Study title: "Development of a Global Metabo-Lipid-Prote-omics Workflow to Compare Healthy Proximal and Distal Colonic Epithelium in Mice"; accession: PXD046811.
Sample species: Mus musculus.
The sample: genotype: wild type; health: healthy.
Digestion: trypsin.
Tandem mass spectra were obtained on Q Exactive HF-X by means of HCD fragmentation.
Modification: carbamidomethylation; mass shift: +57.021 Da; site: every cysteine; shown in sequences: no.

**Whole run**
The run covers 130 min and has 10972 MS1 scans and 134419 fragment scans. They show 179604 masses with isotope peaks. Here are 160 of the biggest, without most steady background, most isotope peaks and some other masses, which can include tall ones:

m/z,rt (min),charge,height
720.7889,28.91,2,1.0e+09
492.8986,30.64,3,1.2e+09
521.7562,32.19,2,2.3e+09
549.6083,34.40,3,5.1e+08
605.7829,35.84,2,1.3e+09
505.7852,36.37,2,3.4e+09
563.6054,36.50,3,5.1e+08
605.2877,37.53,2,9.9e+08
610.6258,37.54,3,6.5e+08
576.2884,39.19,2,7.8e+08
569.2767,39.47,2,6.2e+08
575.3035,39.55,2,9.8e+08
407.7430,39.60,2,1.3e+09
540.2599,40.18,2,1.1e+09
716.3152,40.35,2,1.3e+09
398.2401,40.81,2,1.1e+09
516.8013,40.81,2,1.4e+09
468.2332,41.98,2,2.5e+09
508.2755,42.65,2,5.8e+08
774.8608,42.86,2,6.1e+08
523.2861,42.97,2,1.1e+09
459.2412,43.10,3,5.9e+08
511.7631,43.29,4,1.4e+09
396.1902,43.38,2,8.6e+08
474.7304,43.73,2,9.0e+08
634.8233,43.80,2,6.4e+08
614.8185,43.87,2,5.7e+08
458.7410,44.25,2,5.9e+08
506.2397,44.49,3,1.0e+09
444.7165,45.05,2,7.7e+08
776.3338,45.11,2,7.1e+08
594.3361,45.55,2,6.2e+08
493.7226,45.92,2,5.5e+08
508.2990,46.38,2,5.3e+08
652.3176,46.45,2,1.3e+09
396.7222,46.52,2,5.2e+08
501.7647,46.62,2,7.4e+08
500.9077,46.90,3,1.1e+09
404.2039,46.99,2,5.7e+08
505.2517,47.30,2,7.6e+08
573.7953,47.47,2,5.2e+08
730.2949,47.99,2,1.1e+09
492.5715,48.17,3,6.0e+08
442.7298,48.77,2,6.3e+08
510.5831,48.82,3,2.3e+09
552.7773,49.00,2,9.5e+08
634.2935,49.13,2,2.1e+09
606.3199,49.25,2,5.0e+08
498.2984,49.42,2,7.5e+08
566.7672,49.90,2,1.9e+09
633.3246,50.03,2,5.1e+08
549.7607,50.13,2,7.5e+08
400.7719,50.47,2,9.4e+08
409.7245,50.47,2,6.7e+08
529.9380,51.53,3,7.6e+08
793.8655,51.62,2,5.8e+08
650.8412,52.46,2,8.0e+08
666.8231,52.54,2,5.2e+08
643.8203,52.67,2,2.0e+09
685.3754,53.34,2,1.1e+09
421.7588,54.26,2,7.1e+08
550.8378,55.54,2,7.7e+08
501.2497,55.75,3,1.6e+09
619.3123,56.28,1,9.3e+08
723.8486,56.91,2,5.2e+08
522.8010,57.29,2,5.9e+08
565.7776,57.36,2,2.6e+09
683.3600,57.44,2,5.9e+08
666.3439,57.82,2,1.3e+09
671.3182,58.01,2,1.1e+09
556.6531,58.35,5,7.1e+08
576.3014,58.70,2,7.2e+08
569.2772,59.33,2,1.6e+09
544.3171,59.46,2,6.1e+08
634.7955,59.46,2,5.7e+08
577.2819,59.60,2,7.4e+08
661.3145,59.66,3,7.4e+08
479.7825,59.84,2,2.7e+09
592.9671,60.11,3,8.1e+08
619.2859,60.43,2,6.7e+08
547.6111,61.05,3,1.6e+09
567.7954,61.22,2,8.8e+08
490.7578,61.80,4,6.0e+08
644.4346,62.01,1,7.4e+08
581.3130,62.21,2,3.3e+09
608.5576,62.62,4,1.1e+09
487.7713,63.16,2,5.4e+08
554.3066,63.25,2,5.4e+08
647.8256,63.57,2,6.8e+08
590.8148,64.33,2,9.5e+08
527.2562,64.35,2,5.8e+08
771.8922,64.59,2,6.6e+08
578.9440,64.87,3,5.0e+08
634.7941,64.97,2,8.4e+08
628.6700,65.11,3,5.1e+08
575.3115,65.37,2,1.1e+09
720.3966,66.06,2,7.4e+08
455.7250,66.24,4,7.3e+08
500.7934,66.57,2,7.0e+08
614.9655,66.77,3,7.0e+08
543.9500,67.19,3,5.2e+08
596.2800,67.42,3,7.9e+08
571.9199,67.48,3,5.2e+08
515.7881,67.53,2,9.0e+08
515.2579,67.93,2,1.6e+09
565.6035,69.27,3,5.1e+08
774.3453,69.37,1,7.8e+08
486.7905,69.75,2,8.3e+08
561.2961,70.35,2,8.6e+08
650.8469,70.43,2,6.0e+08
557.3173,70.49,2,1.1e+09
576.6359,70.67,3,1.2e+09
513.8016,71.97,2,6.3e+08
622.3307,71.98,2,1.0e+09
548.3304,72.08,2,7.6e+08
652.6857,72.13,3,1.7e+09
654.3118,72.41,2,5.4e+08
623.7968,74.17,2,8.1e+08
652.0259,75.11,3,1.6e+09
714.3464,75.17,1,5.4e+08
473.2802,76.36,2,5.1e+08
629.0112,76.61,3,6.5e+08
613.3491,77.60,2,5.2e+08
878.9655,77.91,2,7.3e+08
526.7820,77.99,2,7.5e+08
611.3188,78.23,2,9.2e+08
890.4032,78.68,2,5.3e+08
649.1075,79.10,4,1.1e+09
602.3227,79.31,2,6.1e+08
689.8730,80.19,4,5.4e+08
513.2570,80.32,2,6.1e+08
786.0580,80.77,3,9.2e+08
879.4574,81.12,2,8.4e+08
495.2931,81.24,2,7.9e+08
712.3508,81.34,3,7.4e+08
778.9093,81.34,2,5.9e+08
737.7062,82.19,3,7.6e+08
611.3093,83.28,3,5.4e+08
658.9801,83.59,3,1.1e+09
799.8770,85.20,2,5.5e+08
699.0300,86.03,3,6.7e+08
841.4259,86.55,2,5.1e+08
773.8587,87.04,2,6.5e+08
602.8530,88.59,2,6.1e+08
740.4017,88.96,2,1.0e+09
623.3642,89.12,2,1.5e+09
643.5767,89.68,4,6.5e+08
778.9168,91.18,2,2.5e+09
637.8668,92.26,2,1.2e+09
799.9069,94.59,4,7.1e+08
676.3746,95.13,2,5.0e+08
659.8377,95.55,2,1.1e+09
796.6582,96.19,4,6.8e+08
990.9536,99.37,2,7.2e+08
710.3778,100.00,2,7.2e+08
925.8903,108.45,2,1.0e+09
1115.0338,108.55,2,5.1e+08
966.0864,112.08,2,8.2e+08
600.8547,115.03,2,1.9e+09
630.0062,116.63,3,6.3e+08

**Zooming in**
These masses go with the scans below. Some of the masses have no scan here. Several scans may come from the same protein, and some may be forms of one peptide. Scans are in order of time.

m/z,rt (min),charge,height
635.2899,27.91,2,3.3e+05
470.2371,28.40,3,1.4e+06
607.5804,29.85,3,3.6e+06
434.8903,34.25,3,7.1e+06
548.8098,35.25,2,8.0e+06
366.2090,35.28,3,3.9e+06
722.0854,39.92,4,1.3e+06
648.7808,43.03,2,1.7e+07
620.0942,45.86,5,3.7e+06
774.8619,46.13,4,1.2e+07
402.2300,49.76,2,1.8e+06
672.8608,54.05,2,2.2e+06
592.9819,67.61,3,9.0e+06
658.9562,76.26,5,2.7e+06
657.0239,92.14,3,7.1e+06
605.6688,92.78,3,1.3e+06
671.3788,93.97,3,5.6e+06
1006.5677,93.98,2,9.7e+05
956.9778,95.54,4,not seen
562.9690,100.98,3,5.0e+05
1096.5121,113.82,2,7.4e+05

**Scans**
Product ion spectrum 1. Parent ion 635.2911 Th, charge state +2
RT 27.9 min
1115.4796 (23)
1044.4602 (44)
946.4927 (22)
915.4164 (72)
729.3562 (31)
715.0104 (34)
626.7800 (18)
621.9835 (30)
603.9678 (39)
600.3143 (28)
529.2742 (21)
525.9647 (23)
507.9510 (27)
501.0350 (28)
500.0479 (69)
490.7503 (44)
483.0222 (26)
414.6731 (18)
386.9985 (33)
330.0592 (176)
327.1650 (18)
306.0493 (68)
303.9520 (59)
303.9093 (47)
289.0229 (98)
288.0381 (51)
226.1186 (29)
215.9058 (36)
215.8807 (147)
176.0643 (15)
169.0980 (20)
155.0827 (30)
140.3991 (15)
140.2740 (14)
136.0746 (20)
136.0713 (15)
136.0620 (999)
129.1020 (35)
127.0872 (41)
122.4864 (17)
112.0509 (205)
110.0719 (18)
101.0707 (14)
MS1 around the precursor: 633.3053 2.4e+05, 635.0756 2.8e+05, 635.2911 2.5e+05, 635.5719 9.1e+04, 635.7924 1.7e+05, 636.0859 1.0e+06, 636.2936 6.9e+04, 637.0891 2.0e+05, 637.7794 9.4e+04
What each peak is: y(5) (529.2742) | y(6) +A (600.3143) | y(7) +E (729.3562) | y(9) +GE (915.4164) | y(10) +E (1044.4602) | y(11) +A (1115.4796) | b(2) +GP (155.0827) | b(3) +A (226.1186) | a(2) (127.0872) | parent-17^2+ (626.7800)
Candidate peptides:
  GPAEGEEAGPAER (0.90)
Source protein: Protein phosphatase 1 regulatory subunit 12C (Ppp1r12c, Q3UMT1)

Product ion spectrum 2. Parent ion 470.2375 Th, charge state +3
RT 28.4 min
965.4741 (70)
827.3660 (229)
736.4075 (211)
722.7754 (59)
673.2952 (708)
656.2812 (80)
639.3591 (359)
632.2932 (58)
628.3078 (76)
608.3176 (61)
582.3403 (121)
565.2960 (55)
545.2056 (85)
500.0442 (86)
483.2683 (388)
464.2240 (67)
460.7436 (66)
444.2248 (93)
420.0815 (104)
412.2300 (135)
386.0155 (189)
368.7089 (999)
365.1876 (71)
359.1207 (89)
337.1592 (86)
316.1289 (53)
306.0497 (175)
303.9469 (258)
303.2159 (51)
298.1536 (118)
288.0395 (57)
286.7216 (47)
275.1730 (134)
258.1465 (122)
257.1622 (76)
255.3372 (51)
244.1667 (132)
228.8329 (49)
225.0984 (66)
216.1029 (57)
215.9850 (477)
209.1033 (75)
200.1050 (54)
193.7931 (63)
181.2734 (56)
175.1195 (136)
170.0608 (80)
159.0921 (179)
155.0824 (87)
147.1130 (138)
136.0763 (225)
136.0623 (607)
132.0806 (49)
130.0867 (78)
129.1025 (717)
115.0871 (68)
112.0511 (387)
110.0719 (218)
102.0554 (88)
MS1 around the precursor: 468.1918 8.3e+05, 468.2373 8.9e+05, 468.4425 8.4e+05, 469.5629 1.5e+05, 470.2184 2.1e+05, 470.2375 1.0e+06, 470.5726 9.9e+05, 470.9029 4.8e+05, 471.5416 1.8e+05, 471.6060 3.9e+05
What each peak is: y(1) +K (147.1130) | y(2) +Q (275.1730) | y(3) +H (412.2300) | y(4) +A (483.2683) | y(5) +V (582.3403) | y(6) +G (639.3591) | y(7) +P (736.4075) | y(7)^2+ (368.7089) | y(10) +GGD (965.4741) | b(3) +KWE (444.2248) | b(6) +GGD (673.2952) | b(8) +PG (827.3660) | y(1)-18 (129.1025) | y(1)-17 (130.0867) | y(2)-18 (257.1622) | y(2)-17 (258.1465) | y(12)-17^2+ (632.2932) | b(2)-17 (298.1536) | int. PG (155.0824) | int. AH (209.1033) | int. WE (316.1289) | int. EGGD (359.1207) | Imm-E (102.0554) | Imm-H (110.0719) | Imm-W (159.0921)
Candidate peptides:
  KWEGGDPGVAHQK (0.99)
Source protein: Heat shock 70 kDa protein 12B (Hspa12b, Q9CZJ2)

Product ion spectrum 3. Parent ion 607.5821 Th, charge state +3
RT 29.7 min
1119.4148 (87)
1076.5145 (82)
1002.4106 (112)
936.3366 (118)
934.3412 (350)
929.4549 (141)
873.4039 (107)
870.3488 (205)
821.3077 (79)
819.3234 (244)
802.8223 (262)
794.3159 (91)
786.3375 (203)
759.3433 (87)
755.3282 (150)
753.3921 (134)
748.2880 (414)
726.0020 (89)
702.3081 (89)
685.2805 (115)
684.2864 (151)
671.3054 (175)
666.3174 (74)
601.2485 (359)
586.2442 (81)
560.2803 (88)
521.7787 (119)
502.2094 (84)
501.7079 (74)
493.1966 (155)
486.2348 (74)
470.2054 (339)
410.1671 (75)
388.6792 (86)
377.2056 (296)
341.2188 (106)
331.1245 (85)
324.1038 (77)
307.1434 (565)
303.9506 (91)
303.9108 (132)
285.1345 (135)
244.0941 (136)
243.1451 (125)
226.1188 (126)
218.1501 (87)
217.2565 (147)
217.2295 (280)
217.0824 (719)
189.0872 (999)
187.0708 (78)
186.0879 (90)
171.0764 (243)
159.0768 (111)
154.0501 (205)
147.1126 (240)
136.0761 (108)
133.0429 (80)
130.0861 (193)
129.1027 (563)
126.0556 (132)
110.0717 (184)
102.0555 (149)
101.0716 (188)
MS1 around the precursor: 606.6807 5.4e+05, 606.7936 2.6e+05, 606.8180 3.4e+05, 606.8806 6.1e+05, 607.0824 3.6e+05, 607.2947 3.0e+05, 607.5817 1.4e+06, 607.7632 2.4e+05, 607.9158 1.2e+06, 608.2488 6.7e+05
What each peak is: y(1) +K (147.1126) | y(2) +C (307.1434) | y(3) +Y (470.2054) | y(4) +M (601.2485) | y(5) +M[Oxidation] (748.2880) | y(6) +A (819.3234) | y(6)^2+ (410.1671) | y(7) +D (934.3412) | y(9) +GQ (1119.4148) | y(13)^2+ (802.8223) | b(2) +SE (217.0824) | b(3) +N (331.1245) | b(6) +KNE (702.3081) | b(9) +GQD (1002.4106) | b(9)^2+ (501.7079) | y(1)-18 (129.1027) | y(1)-17 (130.0861) | y(13)-17^2+ (794.3159) | b(6)-18 (684.2864) | b(6)-17 (685.2805) | b(8)-17 (870.3488) | b(9)-17^2+ (493.1966) | a(2) (189.0872) | parent-64^3+ (586.2442) | int. EG-28 (159.0768) | int. GQ (186.0879) | int. EG (187.0708) | int. NK (243.1451) | int. EN (244.0941) | int. YC (324.1038) | Imm-Q (101.0716) | Imm-E (102.0555) | Imm-C(cam) (133.0429) | Imm-Y (136.0761) | b(9)^2+ isotope (502.2094)
Candidate peptides:
  SENKNEGQDAM[Oxidation]MYCK (0.95)
  SENKNEGQDAMM[Oxidation]YCK (0.05)
Source protein: Neuroplastin (Nptn, P97300)

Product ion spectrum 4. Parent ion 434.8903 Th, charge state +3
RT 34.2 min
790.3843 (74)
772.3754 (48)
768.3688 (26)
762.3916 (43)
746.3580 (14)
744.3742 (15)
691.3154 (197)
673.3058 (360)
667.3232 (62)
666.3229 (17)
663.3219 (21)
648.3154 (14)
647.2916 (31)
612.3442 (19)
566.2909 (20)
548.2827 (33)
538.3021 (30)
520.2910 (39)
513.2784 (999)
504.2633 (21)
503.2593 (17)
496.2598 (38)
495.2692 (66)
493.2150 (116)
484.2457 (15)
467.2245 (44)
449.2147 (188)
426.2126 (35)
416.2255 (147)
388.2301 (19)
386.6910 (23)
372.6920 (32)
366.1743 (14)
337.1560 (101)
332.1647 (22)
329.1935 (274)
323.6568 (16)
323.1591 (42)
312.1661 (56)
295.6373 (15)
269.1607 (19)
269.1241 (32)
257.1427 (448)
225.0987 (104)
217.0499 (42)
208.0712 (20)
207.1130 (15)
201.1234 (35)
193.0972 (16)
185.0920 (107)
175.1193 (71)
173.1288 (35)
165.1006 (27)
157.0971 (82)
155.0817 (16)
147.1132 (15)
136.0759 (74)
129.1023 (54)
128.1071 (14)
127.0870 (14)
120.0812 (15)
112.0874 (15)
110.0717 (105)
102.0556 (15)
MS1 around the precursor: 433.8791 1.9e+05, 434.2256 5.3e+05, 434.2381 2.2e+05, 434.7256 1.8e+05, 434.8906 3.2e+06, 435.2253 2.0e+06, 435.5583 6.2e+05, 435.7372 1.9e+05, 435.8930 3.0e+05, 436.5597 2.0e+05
What each peak is: y(1) +R (175.1193) | y(3) +PG (329.1935) | y(3)^2+ (165.1006) | y(4) +S (416.2255) | y(5) +P (513.2784) | y(5)^2+ (257.1427) | y(6) +V (612.3442) | b(2) +SH (225.0987) | b(6) (493.2150) | b(7)^2+ +P (295.6373) | b(8) +T (691.3154) | b(9) +V (790.3843) | y(3)-17 (312.1661) | y(5)-18 (495.2692) | b(8)-18 (673.3058) | b(8)-18^2+ (337.1560) | b(9)-18 (772.3754) | b(9)-18^2+ (386.6910) | a(8) (663.3219) | a(9) (762.3916) | int. PG-28 (127.0870) | int. PG (155.0817) | int. PS-28 (157.0971) | int. TV-28 (173.1288) | int. PS (185.0920) | int. TV (201.1234) | int. PGGG (269.1241) | int. PGGGP (366.1743) | int. PGGGPT (467.2245) | Imm-H (110.0717) | Imm-R-17 (112.0874)
Candidate peptides:
  SHPGGGPTVPSPGR (0.99)
Source protein: Tensin-1 (Tns1, E9Q0S6)

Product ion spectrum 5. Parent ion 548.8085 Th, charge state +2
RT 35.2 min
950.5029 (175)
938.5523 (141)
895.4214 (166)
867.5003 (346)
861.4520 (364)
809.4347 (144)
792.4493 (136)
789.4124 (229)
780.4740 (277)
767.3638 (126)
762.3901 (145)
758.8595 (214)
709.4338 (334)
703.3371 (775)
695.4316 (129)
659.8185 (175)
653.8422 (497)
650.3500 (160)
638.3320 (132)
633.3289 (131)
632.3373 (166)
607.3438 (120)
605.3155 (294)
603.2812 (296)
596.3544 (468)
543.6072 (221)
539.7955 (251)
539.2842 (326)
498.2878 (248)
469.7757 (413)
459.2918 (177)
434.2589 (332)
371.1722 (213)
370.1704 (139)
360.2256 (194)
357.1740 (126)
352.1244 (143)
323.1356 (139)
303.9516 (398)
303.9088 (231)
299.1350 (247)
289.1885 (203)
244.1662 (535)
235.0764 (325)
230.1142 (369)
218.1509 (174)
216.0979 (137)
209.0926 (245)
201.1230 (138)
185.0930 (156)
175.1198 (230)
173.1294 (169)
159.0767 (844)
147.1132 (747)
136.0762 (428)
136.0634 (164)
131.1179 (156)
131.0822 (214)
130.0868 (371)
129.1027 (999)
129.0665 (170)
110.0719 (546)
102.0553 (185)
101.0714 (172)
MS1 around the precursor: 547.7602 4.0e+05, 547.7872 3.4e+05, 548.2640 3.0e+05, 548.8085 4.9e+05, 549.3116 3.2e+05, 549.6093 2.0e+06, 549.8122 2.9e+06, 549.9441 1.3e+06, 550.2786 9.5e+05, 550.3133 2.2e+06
What each peak is: y(1) +K (147.1132) | y(2) +A (218.1509) | y(3) +A (289.1885) | y(4) +A (360.2256) | y(5) +V (459.2918) | y(6) +H (596.3544) | y(7) +L (709.4338) | y(8) +A (780.4740) | y(9) +S (867.5003) | y(9)^2+ (434.2589) | y(10) +A (938.5523) | y(10)^2+ (469.7757) | y(11)^2+ +G (498.2878) | b(2) +TG (159.0767) | b(3) +A (230.1142) | b(7) (638.3320) | b(11) (950.5029) | y(1)-18 (129.1027) | y(1)-17 (130.0868) | y(2)-17 (201.1230) | b(4)-18 (299.1350) | b(5)-18 (370.1704) | b(10)-18 (861.4520) | a(2) (131.0822) | int. GA-28 (101.0714) | int. GA (129.0665) | int. GAS (216.0979) | Imm-H (110.0719)
Candidate peptides:
  TGASALHVAAAK (0.99)
Source protein: Protein phosphatase 1 regulatory subunit 12C (Ppp1r12c, Q3UMT1)

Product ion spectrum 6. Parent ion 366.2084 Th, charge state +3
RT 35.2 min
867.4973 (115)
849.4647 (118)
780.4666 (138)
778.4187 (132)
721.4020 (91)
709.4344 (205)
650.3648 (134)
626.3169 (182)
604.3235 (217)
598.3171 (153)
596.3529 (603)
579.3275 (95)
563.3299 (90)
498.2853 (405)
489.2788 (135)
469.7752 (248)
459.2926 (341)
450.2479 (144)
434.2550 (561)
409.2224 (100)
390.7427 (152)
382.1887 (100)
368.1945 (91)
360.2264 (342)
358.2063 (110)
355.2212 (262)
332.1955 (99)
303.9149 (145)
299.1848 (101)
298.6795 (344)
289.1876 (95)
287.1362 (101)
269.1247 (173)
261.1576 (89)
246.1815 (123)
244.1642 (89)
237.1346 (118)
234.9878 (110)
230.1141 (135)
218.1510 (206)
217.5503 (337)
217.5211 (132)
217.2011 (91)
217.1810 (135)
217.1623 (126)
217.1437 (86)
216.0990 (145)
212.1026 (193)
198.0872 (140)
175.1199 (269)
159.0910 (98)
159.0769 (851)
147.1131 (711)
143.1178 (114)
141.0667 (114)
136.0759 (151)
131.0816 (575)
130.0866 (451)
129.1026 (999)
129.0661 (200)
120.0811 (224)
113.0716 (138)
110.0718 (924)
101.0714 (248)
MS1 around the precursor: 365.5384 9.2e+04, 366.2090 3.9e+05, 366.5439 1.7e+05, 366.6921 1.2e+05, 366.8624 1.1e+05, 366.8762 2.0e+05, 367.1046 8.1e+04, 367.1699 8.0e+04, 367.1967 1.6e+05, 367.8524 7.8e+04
Same neutral mass as scan 5, at another charge and at about the same time. Recurring here: that scan's y(5), y(6), y(7), y(8), y(9), y(9)^2+, y(10)^2+ and y(11)^2+.
What each peak is: y(1) +K (147.1131) | y(2) +A (218.1510) | y(3) +A (289.1876) | y(4) +A (360.2264) | y(5) +V (459.2926) | y(6) +H (596.3529) | y(6)^2+ (298.6795) | y(7) +L (709.4344) | y(7)^2+ (355.2212) | y(8) +A (780.4666) | y(8)^2+ (390.7427) | y(9) +S (867.4973) | y(9)^2+ (434.2550) | y(10)^2+ +A (469.7752) | y(11)^2+ +G (498.2853) | b(2) +TG (159.0769) | b(3) +A (230.1141) | y(1)-18 (129.1026) | y(1)-17 (130.0866) | y(6)-17 (579.3275) | y(11)-18^2+ (489.2788) | b(2)-18 (141.0667) | b(3)-18 (212.1026) | a(2) (131.0816) | int. GA-28 (101.0714) | int. GA (129.0661) | int. GAS-18 (198.0872) | int. GAS (216.0990) | int. HV (237.1346) | int. GASA (287.1362) | int. SALH (409.2224) | Imm-H (110.0718)
Candidate peptides:
  TGASALHVAAAK (0.99)
Source protein: Protein phosphatase 1 regulatory subunit 12C (Ppp1r12c, Q3UMT1)

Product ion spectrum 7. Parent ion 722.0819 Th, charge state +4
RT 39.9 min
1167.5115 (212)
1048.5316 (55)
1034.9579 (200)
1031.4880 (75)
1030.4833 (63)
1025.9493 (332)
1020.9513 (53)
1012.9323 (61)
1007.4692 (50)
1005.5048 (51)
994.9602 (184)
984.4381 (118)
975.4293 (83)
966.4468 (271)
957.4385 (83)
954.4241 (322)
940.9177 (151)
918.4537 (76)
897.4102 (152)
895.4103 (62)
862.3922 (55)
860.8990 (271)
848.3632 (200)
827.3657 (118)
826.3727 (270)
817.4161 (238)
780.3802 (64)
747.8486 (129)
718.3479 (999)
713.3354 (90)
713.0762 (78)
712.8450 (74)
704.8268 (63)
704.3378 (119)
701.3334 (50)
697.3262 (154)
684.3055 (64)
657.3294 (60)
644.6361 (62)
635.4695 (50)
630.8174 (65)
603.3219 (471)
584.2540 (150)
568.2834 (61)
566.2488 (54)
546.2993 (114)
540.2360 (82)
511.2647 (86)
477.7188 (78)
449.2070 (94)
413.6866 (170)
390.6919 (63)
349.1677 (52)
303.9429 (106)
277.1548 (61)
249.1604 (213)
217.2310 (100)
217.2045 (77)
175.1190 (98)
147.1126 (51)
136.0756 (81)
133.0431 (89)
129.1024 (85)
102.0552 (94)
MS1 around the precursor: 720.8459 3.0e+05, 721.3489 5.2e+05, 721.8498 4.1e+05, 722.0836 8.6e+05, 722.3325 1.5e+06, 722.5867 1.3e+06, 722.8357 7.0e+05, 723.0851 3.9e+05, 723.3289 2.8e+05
What each peak is: y(1) +R (175.1190) | y(5) (546.2993) | y(6) +G (603.3219) | y(7) +D (718.3479) | y(8) +V (817.4161) | y(9) +T (918.4537) | y(10) +S (1005.5048) | y(18)^2+ (966.4468) | y(18)^3+ (644.6361) | y(19)^2+ +G (994.9602) | y(20)^2+ +A (1030.4833) | b(5) (511.2647) | b(6) +G (568.2834) | b(7) +E (697.3262) | b(7)^2+ (349.1677) | b(8) +E (826.3727) | b(8)^2+ (413.6866) | b(9) +A (897.4102) | b(9)^2+ (449.2070) | b(10) +G (954.4241) | b(10)^2+ (477.7188) | b(14)^2+ (704.3378) | b(15)^2+ +S (747.8486) | b(17)^2+ +PE (860.8990) | b(18)^2+ +C (940.9177) | b(19)^2+ +S (984.4381) | b(20)^2+ +T (1034.9579) | y(7)-17 (701.3334) | y(18)-18^2+ (957.4385) | b(19)-18^2+ (975.4293) | b(20)-18^2+ (1025.9493) | Imm-E (102.0552) | Imm-C(cam) (133.0431)
Candidate peptides:
  RGPAEGEEAGPAERSPECSTVDGGSQVR (0.99)
Source protein: Protein phosphatase 1 regulatory subunit 12C (Ppp1r12c, Q3UMT1)

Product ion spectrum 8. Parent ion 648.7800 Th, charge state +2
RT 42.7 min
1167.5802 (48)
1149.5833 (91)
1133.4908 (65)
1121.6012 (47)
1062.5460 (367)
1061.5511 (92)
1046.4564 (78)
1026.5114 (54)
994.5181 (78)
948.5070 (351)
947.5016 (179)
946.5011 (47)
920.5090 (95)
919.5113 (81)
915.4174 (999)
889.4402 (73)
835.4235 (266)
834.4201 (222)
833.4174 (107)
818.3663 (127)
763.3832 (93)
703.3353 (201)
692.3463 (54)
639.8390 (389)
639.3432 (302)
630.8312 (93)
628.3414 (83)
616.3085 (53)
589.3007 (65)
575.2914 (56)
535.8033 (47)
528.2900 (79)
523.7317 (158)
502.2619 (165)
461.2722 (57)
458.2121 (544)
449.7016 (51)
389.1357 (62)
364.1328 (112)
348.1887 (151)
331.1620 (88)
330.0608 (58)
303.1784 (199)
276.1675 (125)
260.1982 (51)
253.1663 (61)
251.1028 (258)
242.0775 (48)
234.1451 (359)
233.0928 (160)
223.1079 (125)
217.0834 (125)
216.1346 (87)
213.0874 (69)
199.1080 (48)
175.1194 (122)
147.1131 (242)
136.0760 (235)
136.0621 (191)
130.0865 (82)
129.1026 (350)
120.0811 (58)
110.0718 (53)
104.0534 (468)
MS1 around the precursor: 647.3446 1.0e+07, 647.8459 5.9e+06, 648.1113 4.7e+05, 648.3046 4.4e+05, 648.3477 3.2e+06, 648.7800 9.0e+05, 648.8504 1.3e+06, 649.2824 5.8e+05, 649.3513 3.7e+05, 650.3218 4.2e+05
What each peak is: y(1) +R (175.1194) | y(2) +T (276.1675) | y(4) +PE (502.2619) | y(5) +S (589.3007) | y(6) +N (703.3353) | y(7) +D (818.3663) | y(8) +P (915.4174) | y(8)^2+ (458.2121) | y(9) +M (1046.4564) | y(9)^2+ (523.7317) | y(10) +S (1133.4908) | b(2) +YS (251.1028) | y(8)-17^2+ (449.7016) | b(2)-18 (233.0928) | b(3)-18 (364.1328) | a(2) (223.1079) | int. PD (213.0874) | Imm-M (104.0534) | Imm-Y (136.0760)
Candidate peptides:
  YSMPDNSPETR (0.99)
Source protein: Tensin-1 (Tns1, E9Q0S6)
Probably co-isolated: LREYEAALNSK, charge 2, m/z 647.34; its peaks: y(1) (147.1131) | y(2) (234.1451) | y(3) (348.1887) | y(4) (461.2722) | b(7) (833.4174) | b(8) (946.5011)

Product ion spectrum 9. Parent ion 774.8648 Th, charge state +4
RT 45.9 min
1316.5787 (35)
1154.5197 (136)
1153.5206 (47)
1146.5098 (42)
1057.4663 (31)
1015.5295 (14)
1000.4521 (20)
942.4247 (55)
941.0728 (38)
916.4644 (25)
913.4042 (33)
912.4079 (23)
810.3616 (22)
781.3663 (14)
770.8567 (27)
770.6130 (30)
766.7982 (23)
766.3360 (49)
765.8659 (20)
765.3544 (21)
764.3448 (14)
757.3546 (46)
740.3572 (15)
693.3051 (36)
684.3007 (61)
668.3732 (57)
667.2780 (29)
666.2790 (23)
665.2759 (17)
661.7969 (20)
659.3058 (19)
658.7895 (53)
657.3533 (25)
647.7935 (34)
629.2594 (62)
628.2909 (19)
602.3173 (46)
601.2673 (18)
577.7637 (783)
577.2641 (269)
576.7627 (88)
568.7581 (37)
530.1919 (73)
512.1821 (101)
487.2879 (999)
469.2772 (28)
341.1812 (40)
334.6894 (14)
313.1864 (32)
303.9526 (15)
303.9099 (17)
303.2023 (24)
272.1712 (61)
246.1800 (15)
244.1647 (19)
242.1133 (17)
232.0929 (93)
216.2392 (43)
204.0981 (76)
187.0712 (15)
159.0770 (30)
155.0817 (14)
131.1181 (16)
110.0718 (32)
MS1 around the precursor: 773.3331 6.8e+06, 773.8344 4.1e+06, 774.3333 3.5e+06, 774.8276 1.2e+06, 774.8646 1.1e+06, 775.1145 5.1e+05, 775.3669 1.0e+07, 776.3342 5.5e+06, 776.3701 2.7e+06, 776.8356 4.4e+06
What each peak is: y(2) +PR (272.1712) | y(6) (668.3732) | y(6)^2+ (334.6894) | b(16)^2+ (781.3663) | b(24)^2+ (1146.5098) | b(25)^3+ +H (810.3616) | b(29)^3+ (942.4247) | y(8)-18 (916.4644) | parent-17^4+ (770.6130) | Imm-H (110.0718)
Candidate peptides:
  ERRPGGAGGPPIGDEDEGGEASAEHPAVEPR (0.60)
Source protein: Protein phosphatase 1 regulatory subunit 12C (Ppp1r12c, Q3UMT1), if the peptide is right

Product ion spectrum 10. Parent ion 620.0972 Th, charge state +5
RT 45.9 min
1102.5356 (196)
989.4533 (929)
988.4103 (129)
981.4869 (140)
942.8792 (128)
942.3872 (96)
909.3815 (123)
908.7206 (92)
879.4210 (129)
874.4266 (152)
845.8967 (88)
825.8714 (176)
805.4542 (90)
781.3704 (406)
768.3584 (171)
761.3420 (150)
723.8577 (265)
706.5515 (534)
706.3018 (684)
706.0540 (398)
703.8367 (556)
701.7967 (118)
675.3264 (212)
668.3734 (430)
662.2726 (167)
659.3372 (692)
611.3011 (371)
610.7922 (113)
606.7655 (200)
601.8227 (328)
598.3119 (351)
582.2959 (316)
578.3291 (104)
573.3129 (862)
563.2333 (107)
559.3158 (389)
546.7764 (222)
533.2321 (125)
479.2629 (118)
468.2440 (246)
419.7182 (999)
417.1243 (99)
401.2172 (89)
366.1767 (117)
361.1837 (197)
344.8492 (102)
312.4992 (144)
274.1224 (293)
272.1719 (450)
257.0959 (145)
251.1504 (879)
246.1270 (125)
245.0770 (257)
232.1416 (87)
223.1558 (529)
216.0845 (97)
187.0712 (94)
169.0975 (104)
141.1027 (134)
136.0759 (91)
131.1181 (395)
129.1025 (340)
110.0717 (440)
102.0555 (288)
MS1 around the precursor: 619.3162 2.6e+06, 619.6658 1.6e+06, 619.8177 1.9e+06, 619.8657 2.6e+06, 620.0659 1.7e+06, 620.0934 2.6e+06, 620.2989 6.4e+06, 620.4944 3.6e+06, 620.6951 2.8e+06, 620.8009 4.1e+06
What each peak is: y(2) +PR (272.1719) | y(3) +E (401.2172) | y(6) +PAV (668.3734) | y(10)^2+ (546.7764) | y(11)^2+ +A (582.2959) | y(13)^2+ +GE (675.3264) | y(14)^2+ +G (703.8367) | y(15)^2+ +E (768.3584) | y(16)^2+ +D (825.8714) | b(9)^2+ (419.7182) | b(10)^2+ +P (468.2440) | b(10)^3+ (312.4992) | b(11)^3+ +P (344.8492) | b(12)^2+ +I (573.3129) | b(13)^2+ +G (601.8227) | b(14)^2+ +D (659.3372) | b(15)^2+ +E (723.8577) | b(16)^2+ +D (781.3704) | b(17)^2+ +E (845.8967) | a(1) (102.0555) | int. PA-28 (141.1027) | int. PA (169.0975) | int. EG (187.0712) | int. DE (245.0770) | int. GDED (417.1243) | Imm-H (110.0717)
Candidate peptides:
  ERRPGGAGGPPIGDEDEGGEASAEHPAVEPR (0.99)
Source protein: Protein phosphatase 1 regulatory subunit 12C (Ppp1r12c, Q3UMT1)

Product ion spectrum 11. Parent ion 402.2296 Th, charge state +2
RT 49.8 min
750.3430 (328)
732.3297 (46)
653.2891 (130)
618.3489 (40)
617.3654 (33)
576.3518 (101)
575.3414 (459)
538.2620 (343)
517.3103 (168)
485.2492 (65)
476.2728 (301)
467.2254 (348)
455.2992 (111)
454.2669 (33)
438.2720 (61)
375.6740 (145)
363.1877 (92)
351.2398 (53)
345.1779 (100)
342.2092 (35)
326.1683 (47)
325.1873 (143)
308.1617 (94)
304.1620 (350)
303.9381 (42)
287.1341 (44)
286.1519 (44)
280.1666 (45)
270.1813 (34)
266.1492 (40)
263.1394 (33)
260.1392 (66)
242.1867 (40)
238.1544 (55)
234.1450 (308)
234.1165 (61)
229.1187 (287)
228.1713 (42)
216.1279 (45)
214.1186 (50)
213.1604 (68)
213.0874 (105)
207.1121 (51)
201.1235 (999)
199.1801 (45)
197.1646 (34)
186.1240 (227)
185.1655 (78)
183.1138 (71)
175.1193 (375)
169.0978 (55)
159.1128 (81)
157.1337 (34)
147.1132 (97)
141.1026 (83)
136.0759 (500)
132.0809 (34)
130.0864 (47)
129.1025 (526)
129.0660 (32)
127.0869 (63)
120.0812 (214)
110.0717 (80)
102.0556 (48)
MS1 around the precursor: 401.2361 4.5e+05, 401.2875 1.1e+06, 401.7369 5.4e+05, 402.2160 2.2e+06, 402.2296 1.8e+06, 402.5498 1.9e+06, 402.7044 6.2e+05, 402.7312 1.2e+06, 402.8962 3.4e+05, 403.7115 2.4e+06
What each peak is: y(1) +K (147.1132) | y(2) +S (234.1450) | y(3) +E (363.1877) | y(4) +L (476.2728) | y(5) +V (575.3414) | b(2) +DL (229.1187) | y(1)-18 (129.1025) | y(1)-17 (130.0864) | y(3)-18 (345.1779) | a(2) (201.1235) | Imm-E (102.0556)
Candidate peptides:
  DLVLESK (0.98)
Source protein: Protein phosphatase 1 regulatory subunit 12C (Ppp1r12c, Q3UMT1)
Probably co-isolated: NVKLPDAYER, charge 3, m/z 402.22; its peaks: y(1) (175.1193) | b(2) (214.1186) | y(2) (304.1620) | b(4) (455.2992) | y(3) (467.2254) | y(4) (538.2620) | y(5) (653.2891) | y(6) (750.3430)

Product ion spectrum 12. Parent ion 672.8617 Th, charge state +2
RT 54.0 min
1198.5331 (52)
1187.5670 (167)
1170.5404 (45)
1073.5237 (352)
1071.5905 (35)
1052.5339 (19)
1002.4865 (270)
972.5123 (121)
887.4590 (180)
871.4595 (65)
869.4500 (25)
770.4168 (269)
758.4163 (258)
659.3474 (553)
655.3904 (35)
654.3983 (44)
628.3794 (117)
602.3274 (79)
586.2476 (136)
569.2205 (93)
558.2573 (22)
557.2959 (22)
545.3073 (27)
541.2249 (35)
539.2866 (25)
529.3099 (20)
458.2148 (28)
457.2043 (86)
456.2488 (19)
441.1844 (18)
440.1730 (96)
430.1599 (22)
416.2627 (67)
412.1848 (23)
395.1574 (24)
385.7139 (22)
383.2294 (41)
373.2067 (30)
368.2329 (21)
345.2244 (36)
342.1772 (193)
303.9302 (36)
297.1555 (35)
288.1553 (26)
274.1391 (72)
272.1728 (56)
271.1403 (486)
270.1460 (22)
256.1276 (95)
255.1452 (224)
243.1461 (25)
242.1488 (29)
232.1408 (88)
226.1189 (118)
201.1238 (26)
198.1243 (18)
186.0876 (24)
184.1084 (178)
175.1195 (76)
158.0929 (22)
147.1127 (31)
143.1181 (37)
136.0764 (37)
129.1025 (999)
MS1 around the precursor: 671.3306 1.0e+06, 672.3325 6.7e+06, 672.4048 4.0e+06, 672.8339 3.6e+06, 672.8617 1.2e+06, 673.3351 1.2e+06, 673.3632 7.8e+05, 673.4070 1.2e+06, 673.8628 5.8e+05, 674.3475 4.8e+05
What each peak is: y(1) +R (175.1195) | y(2) +G (232.1408) | y(3) +L (345.2244) | y(5) +PS (529.3099) | y(8) +PGS (770.4168) | y(8)^2+ (385.7139) | y(9) +T (871.4595) | y(10) +T (972.5123) | y(11) +V (1071.5905) | b(3) +SSV (274.1391) | b(4) +V (373.2067) | y(1)-17 (158.0929) | b(3)-18 (256.1276) | b(5)-18 (456.2488) | b(6)-18 (557.2959)
Candidate peptides:
  SSVVTTPGSPSLGR (0.99)
Source protein: Tensin-1 (Tns1, E9Q0S6)

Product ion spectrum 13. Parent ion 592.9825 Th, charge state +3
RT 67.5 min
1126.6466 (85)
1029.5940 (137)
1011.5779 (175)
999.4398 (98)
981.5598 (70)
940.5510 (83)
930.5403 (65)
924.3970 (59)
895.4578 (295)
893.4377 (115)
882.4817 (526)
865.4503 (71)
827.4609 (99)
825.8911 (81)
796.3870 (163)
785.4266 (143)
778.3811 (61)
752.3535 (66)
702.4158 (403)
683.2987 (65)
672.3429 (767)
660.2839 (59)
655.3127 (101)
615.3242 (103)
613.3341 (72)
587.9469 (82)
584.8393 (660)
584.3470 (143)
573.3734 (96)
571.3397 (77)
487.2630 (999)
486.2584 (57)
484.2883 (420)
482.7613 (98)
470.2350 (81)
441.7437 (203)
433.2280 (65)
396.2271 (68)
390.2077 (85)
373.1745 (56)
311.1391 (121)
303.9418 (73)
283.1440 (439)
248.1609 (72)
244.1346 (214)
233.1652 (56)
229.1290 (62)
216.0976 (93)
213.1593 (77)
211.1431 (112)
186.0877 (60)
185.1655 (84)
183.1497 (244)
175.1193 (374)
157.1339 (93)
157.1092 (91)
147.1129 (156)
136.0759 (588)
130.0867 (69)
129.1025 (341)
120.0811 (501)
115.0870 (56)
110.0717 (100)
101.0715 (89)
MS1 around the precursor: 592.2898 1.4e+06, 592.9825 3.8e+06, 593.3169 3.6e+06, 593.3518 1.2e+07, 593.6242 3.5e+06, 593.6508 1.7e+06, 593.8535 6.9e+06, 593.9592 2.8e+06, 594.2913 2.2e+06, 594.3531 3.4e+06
What each peak is: y(1) +R (175.1193) | y(3) +SQ (390.2077) | y(4) +P (487.2630) | y(4)^2+ (244.1346) | y(5) +Q (615.3242) | y(6) +G (672.3429) | y(7) +I (785.4266) | y(8) +P (882.4817) | y(8)^2+ (441.7437) | b(2) +FY (311.1391) | b(5) +EDK (683.2987) | b(6) +I (796.3870) | b(7) +V (895.4578) | y(1)-18 (157.1092) | y(4)-17 (470.2350) | y(6)-17 (655.3127) | y(8)-17 (865.4503) | y(8)-17^2+ (433.2280) | y(9)-17^2+ (482.7613) | b(6)-18 (778.3811) | a(2) (283.1440) | int. PI-28 (183.1497) | int. IV-28 (185.1655) | int. GQ (186.0877) | int. PI (211.1431) | int. IV (213.1593) | int. SQ (216.0976) | int. EDK (373.1745) | int. PIGQ (396.2271) | int. EDKI (486.2584) | Imm-Q (101.0715) | Imm-F (120.0811) | Imm-Y (136.0759)
Candidate peptides:
  FYEDKIVPIGQPSQR (0.99)
Source protein: Tensin-1 (Tns1, E9Q0S6)
Probably co-isolated: RVLDELTLAR, charge 2, m/z 593.35; its peaks: b(4) (484.2883) | y(5) (573.3734) | b(5) (613.3341) | y(6) (702.4158) | b(7) (827.4609) | b(8) (940.5510) | b(9) (1011.5779) | y(9) (1029.5940)

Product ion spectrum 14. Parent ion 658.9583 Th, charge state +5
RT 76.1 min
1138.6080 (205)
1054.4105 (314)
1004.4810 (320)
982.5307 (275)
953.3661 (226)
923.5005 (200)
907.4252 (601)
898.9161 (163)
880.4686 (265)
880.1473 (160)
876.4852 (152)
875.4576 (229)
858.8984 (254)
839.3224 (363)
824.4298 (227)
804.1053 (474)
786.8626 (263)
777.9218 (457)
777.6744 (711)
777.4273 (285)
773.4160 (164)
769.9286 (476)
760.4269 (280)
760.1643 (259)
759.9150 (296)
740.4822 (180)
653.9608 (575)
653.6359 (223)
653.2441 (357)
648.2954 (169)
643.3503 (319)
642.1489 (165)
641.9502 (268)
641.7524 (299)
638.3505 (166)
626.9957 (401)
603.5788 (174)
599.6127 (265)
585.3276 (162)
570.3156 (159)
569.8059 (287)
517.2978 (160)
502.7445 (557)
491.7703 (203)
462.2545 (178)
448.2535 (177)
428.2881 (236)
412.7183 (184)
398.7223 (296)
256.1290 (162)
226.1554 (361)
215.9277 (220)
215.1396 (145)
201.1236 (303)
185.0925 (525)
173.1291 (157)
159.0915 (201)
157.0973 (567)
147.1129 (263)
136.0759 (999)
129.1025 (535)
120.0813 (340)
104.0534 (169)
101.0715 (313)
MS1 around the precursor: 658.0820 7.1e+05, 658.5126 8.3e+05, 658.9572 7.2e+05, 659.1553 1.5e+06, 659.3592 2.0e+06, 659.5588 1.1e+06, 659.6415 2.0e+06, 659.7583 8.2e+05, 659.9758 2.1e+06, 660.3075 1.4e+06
What each peak is: y(1) +K (147.1129) | y(4) +LQE (517.2978) | y(7)^2+ +LQH (448.2535) | y(8) +S (982.5307) | y(8)^2+ (491.7703) | y(11)^2+ +FGV (643.3503) | y(21)^3+ (804.1053) | b(2) +SP (185.0925) | b(3) +A (256.1290) | b(15)^2+ (769.9286) | y(1)-18 (129.1025) | a(2) (157.0973) | Imm-Q (101.0715) | Imm-M (104.0534) | Imm-F (120.0813)
Candidate peptides:
  SPATAPKPMPPRPPLPNQQFGVSLQHLQEK (0.90)
Source protein: Rho GTPase-activating protein 1 (Arhgap1, Q5FWK3)

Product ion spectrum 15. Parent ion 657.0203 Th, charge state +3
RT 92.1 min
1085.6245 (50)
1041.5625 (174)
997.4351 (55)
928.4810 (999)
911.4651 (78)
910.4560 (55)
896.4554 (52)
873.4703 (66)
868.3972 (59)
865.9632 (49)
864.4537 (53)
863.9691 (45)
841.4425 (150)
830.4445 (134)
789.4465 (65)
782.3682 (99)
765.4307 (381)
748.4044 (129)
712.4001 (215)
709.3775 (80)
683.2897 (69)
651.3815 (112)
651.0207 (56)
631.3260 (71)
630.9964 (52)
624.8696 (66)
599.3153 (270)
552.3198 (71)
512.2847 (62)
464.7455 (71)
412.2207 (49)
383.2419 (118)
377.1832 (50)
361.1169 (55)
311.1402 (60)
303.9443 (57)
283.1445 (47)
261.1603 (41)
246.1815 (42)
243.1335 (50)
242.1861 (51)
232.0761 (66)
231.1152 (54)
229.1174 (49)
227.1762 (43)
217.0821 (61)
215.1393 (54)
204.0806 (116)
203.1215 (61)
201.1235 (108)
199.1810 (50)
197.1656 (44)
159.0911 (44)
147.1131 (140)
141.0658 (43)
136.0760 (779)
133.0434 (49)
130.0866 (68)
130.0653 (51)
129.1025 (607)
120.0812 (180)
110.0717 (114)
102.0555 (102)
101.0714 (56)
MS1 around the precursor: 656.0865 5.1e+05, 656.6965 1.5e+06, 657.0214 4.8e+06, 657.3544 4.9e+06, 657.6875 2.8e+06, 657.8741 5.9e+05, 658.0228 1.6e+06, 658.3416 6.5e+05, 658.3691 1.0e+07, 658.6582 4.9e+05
What each peak is: y(1) +K (147.1131) | y(2) +V (246.1815) | y(3) +H (383.2419) | y(4) +E (512.2847) | y(5) +S (599.3153) | y(6) +L (712.4001) | y(7) +E (841.4425) | y(12)^2+ (709.3775) | b(2) +KI (242.1861) | b(4) +FY (552.3198) | b(5) +V (651.3815) | b(6) +N (765.4307) | b(7) +Y (928.4810) | b(7)^2+ (464.7455) | y(1)-18 (129.1025) | y(1)-17 (130.0866) | y(7)-18^2+ (412.2207) | y(8)-18 (910.4560) | b(6)-17 (748.4044) | b(7)-17 (911.4651) | parent-18^3+ (651.0207) | int. LS (201.1235) | int. EL-28 (215.1393) | int. SE (217.0821) | int. EL (243.1335) | int. IF (261.1603) | int. FY-28 (283.1445) | int. FY (311.1402) | int. YVN (377.1832) | Imm-E (102.0555) | Imm-H (110.0717) | Imm-F (120.0812) | Imm-Y (136.0760)
Candidate peptides:
  KIFYVNYLSELSEHVK (0.99)
Source protein: Rho GTPase-activating protein 1 (Arhgap1, Q5FWK3)

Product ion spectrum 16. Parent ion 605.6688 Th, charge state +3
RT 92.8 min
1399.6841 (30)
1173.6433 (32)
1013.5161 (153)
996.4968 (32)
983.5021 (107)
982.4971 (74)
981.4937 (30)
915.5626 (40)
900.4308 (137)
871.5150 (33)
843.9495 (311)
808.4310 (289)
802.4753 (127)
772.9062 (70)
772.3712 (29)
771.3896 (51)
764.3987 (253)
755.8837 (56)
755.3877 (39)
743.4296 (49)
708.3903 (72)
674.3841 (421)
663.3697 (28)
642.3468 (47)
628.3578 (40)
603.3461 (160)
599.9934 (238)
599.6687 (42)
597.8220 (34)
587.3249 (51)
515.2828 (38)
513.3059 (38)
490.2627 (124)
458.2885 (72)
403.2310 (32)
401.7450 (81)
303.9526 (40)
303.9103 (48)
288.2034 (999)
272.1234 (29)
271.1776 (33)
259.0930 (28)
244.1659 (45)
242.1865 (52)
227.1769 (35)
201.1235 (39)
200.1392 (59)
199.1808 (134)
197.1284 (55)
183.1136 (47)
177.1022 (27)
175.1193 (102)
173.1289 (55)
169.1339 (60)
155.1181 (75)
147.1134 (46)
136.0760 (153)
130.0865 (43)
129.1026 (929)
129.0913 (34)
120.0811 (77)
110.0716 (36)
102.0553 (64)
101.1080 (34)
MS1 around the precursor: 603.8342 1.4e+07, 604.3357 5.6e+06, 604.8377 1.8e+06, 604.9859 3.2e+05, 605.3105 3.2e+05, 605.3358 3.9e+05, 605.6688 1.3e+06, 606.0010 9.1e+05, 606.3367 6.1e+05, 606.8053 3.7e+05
What each peak is: y(1) +R (175.1193) | y(2) +L (288.2034) | y(3) +D (403.2310) | y(4) +S (490.2627) | y(5) +L (603.3461) | y(6) +A (674.3841) | y(7) +K (802.4753) | y(7)^2+ (401.7450) | y(8) +L (915.5626) | y(8)^2+ (458.2885) | y(10) +EE (1173.6433) | y(10)^2+ (587.3249) | y(12)^2+ +LE (708.3903) | y(13)^2+ +E (772.9062) | y(14)^2+ +A (808.4310) | y(15)^2+ +A (843.9495) | b(2) +KA (200.1392) | b(3) +A (271.1776) | b(5) +EL (513.3059) | b(6) +E (642.3468) | b(7) +E (771.3896) | b(8) +E (900.4308) | b(9) +L (1013.5161) | b(12)^2+ +KAL (663.3697) | b(14)^2+ +SD (764.3987) | b(2)-17 (183.1136) | b(9)-17 (996.4968) | b(11)-18^2+ (597.8220) | b(14)-18^2+ (755.3877) | b(14)-17^2+ (755.8837) | a(1) (101.1080) | parent-18^3+ (599.6687) | parent-17^3+ (599.9934) | int. LS-28 (173.1289) | int. LS (201.1235) | int. LK (242.1865) | int. EE (259.0930) | int. AAE (272.1234) | Imm-E (102.0553)
Candidate peptides:
  KAAELEEELKALSDLR (0.99)
Source protein: Protein phosphatase 1 regulatory subunit 12C (Ppp1r12c, Q3UMT1)

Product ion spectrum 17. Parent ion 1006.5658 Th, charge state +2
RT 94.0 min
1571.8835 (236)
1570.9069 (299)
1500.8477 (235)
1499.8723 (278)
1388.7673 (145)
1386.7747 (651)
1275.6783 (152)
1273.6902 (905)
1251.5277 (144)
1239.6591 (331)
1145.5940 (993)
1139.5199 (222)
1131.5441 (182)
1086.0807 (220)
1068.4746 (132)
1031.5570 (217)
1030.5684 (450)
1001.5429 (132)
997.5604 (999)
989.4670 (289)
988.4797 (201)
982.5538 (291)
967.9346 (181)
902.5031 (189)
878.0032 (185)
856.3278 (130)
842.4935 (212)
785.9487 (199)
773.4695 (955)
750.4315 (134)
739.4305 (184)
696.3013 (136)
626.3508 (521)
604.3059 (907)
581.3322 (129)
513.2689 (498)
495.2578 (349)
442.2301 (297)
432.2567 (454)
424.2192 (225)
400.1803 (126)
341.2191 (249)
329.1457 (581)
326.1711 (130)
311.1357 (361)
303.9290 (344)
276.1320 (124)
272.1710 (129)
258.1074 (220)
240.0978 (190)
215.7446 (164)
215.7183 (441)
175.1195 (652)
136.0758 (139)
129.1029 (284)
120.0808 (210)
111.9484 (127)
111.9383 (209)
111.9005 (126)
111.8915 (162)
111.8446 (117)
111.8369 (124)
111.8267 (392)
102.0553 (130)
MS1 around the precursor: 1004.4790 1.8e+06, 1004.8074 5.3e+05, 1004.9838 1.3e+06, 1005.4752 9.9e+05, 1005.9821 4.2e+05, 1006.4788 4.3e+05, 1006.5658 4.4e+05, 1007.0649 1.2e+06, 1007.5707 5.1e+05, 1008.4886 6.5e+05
What each peak is: y(1) +R (175.1195) | y(7) (773.4695) | y(8) +E (902.5031) | y(9) +Q (1030.5684) | y(10) +D (1145.5940) | y(11) +K (1273.6902) | y(12) +L (1386.7747) | y(13) +L (1499.8723) | y(13)^2+ (750.4315) | y(14) +A (1570.9069) | y(14)^2+ (785.9487) | y(15)^2+ +I (842.4935) | y(16)^2+ +A (878.0032) | b(2) +EQ (258.1074) | b(3) +A (329.1457) | b(4) +I (442.2301) | b(5) +A (513.2689) | b(6) +L (626.3508) | b(7) +L (739.4305) | b(9) +KD (982.5538) | b(11) +QE (1239.6591) | b(2)-18 (240.0978) | b(3)-18 (311.1357) | b(4)-18 (424.2192) | b(5)-18 (495.2578) | a(1) (102.0553) | parent-18^2+ (997.5604) | int. GAF (276.1320) | Imm-F (120.0808)
Candidate peptides:
  EQAIALLKDQEPGAFIIR (0.99)
Source protein: Tensin-1 (Tns1, E9Q0S6)

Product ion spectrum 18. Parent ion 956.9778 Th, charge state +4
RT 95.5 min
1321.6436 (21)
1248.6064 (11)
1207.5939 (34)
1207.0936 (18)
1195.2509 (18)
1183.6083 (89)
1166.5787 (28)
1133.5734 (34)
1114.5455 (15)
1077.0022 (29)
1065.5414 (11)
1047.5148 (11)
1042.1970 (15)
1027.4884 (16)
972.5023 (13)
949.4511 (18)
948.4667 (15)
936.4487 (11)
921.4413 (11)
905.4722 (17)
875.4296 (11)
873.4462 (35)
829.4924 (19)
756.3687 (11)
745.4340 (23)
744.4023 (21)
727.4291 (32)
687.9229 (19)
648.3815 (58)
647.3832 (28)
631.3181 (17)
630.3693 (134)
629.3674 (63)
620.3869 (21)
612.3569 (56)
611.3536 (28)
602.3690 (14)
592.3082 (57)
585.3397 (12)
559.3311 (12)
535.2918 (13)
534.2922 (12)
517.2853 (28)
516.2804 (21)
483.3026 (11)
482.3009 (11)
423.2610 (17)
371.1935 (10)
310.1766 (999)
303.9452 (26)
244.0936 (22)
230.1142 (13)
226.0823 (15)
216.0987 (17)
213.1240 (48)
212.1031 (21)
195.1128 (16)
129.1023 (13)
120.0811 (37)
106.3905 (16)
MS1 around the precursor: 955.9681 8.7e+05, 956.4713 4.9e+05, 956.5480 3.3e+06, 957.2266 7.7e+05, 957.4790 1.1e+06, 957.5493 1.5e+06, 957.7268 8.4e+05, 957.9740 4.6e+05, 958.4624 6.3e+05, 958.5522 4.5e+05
What each peak is: y(3)^2+ +QNK (195.1128) | y(5) +NQ (631.3181) | y(6) +L (744.4023) | y(7) +E (873.4462) | y(8) +V (972.5023) | y(10) +PN (1183.6083) | y(10)^2+ (592.3082) | b(3) +AGS (216.0987) | b(9) (921.4413) | b(19)^2+ (1027.4884) | b(20)^2+ +V (1077.0022) | b(21)^2+ +L (1133.5734) | b(22)^2+ +F (1207.0936) | b(24)^2+ +TQ (1321.6436) | b(29)^3+ (1065.5414) | y(1)-18 (129.1023) | y(10)-17 (1166.5787) | b(23)-18^2+ (1248.6064) | Imm-F (120.0811) | b(22)^2+ isotope (1207.5939)
Candidate peptides:
  AGSTALYWACHGGHKDIVEVLFTQPNVELNQQNK (0.90)
Source protein: Osteoclast-stimulating factor 1 (Ostf1, Q62422)

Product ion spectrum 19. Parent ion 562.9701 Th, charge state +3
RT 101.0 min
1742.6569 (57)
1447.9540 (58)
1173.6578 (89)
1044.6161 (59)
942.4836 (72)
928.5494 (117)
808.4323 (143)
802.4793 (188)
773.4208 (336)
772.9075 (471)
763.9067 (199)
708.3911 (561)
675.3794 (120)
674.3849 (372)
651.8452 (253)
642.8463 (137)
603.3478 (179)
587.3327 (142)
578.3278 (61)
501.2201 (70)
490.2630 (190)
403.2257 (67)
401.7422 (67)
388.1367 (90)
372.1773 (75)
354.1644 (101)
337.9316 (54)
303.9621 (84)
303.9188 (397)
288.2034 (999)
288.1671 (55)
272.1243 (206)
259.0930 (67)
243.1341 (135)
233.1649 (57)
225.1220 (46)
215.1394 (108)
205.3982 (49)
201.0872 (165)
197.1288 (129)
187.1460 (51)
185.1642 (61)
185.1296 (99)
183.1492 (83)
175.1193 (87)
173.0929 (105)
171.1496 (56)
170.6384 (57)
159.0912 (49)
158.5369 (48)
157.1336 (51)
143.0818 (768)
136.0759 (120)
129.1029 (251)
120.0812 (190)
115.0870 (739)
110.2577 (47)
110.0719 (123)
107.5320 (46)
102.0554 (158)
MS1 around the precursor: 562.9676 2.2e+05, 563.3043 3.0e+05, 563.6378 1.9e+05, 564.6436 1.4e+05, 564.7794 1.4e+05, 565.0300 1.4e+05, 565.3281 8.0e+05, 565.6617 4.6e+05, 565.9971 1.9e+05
Relative to scan 16, the neutral mass is about 128.10 Da lighter. The peaks in common include that scan's y(6), y(7), y(7)^2+, y(10), y(10)^2+, y(12)^2+, y(13)^2+ and y(14)^2+. Shifted by that mass: scan 16's b(3) to 143.0818 (b(2) here).
What each peak is: y(1) +R (175.1193) | y(2) +L (288.2034) | y(4) +SD (490.2630) | y(5) +L (603.3478) | y(6) +A (674.3849) | y(7) +K (802.4793) | y(7)^2+ (401.7422) | y(9) +EL (1044.6161) | y(10) +E (1173.6578) | y(10)^2+ (587.3327) | y(11)^2+ +E (651.8452) | y(12)^2+ +L (708.3911) | y(13)^2+ +E (772.9075) | y(14)^2+ +A (808.4323) | b(2) +AA (143.0818) | b(3) +E (272.1243) | y(10)-18^2+ (578.3278) | y(13)-18^2+ (763.9067) | a(2) (115.0870) | int. AL-28 (157.1336) | int. AE-28 (173.0929) | int. AL (185.1296) | int. AE (201.0872) | int. EL-28 (215.1394) | int. EL-18 (225.1220) | int. EL (243.1341) | int. EE (259.0930) | int. ELE-18 (354.1644) | int. ELE (372.1773) | int. EEE (388.1367) | int. ELEE (501.2201) | Imm-E (102.0554)
Candidate peptides:
  AAELEEELKALSDLR (0.99)
Source protein: Protein phosphatase 1 regulatory subunit 12C (Ppp1r12c, Q3UMT1)

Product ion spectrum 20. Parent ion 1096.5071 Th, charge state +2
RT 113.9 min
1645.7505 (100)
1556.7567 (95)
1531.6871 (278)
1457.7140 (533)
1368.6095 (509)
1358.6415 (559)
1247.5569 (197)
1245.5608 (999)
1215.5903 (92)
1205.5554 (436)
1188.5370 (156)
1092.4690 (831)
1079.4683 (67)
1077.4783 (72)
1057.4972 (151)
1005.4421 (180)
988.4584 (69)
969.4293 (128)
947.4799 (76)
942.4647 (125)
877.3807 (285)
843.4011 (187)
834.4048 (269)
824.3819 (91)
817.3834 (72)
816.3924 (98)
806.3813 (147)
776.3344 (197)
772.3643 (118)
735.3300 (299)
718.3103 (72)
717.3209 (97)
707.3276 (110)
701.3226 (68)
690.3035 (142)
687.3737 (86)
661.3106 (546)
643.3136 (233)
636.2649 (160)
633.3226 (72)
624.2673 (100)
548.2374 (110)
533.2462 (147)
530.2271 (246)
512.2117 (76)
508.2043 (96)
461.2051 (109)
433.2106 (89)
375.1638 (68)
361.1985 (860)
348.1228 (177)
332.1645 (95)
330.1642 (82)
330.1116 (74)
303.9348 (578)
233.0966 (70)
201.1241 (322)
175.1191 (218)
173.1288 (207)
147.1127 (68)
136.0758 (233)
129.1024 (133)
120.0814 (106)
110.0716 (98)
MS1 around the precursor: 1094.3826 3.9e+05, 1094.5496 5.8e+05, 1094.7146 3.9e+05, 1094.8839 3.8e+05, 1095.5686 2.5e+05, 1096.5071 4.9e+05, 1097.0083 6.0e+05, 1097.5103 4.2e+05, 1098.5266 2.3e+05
What each peak is: y(1) +R (175.1191) | y(2) +W (361.1985) | y(4) +GD (533.2462) | y(7) +DGA (776.3344) | y(8) +T (877.3807) | y(9) +Q (1005.4421) | y(10) +S (1092.4690) | y(11) +L (1205.5554) | y(12) +Y (1368.6095) | b(2) +SI (201.1241) | b(3) +M (332.1645) | b(4) +T (433.2106) | b(5) +D (548.2374) | b(7) +LY (824.3819) | b(13) (1531.6871) | y(11)-17 (1188.5370) | b(5)-18 (530.2271) | b(6)-18 (643.3136) | b(7)-18 (806.3813) | b(8)-18 (969.4293) | a(2) (173.1288) | int. MT (233.0966) | int. MTD-18 (330.1116) | int. TDL (330.1642) | int. MTD (348.1228) | int. IMTD (461.2051) | Imm-Y (136.0758)
Candidate peptides:
  SIMTDLYYLSQTDGAGDWR (0.99)
Source protein: Alpha-(1,6)-fucosyltransferase (Fut8, Q9WTS2)
Probably co-isolated: AGYTDQVVIGMDVAASEFYR, charge 2, m/z 1096.52; its peaks: b(5) (508.2043) | b(6) (636.2649) | y(5) (701.3226) | b(7) (735.3300) | y(6) (772.3643) | b(8) (834.4048) | y(7) (843.4011) | y(8) (942.4647) | b(9) (947.4799) | y(9) (1057.4972) | y(11) (1245.5608) | y(12) (1358.6415) | y(13) (1457.7140)

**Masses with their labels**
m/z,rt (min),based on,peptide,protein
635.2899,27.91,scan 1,GPAEGEEAGPAER,Ppp1r12c
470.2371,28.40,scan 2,KWEGGDPGVAHQK,Hspa12b
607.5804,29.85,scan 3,SENKNEGQDAM[Oxidation]MYCK (site uncertain),Nptn
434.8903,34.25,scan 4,SHPGGGPTVPSPGR,Tns1
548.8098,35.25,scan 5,TGASALHVAAAK,Ppp1r12c
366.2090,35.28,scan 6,TGASALHVAAAK,Ppp1r12c
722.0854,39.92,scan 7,RGPAEGEEAGPAERSPECSTVDGGSQVR,Ppp1r12c
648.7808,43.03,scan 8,YSMPDNSPETR,Tns1
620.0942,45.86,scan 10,ERRPGGAGGPPIGDEDEGGEASAEHPAVEPR,Ppp1r12c
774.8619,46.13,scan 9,ERRPGGAGGPPIGDEDEGGEASAEHPAVEPR (uncertain),"Ppp1r12c, if the peptide is right"
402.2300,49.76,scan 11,DLVLESK,Ppp1r12c
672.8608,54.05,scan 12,SSVVTTPGSPSLGR,Tns1
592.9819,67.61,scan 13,FYEDKIVPIGQPSQR,Tns1
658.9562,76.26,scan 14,SPATAPKPMPPRPPLPNQQFGVSLQHLQEK,Arhgap1
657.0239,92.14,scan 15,KIFYVNYLSELSEHVK,Arhgap1
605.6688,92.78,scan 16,KAAELEEELKALSDLR,Ppp1r12c
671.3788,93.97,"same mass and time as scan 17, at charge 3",EQAIALLKDQEPGAFIIR,Tns1
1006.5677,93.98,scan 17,EQAIALLKDQEPGAFIIR,Tns1
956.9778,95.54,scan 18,AGSTALYWACHGGHKDIVEVLFTQPNVELNQQNK,Ostf1
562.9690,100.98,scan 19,AAELEEELKALSDLR,Ppp1r12c
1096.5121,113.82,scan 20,SIMTDLYYLSQTDGAGDWR,Fut8

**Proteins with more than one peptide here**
- Scans 1, 5, 6, 7, 10, 11, 16 and 19: 7 peptides of Protein phosphatase 1 regulatory subunit 12C (Ppp1r12c, Q3UMT1). These scans cover residues 230-241, 366-396, 633-660, 667-673 and 745-760 of its 782 residues. Scan 9 may belong here too.
- Scans 4, 8, 12, 13 and 17: 5 peptides of Tensin-1 (Tns1, E9Q0S6). These scans cover residues 320-334, 636-649, 1415-1428, 1593-1603 and 1624-1641 of its 1888 residues.
- Scans 14 and 15: 2 peptides of Rho GTPase-activating protein 1 (Arhgap1, Q5FWK3). These scans cover residues 185-200 and 223-252 of its 439 residues.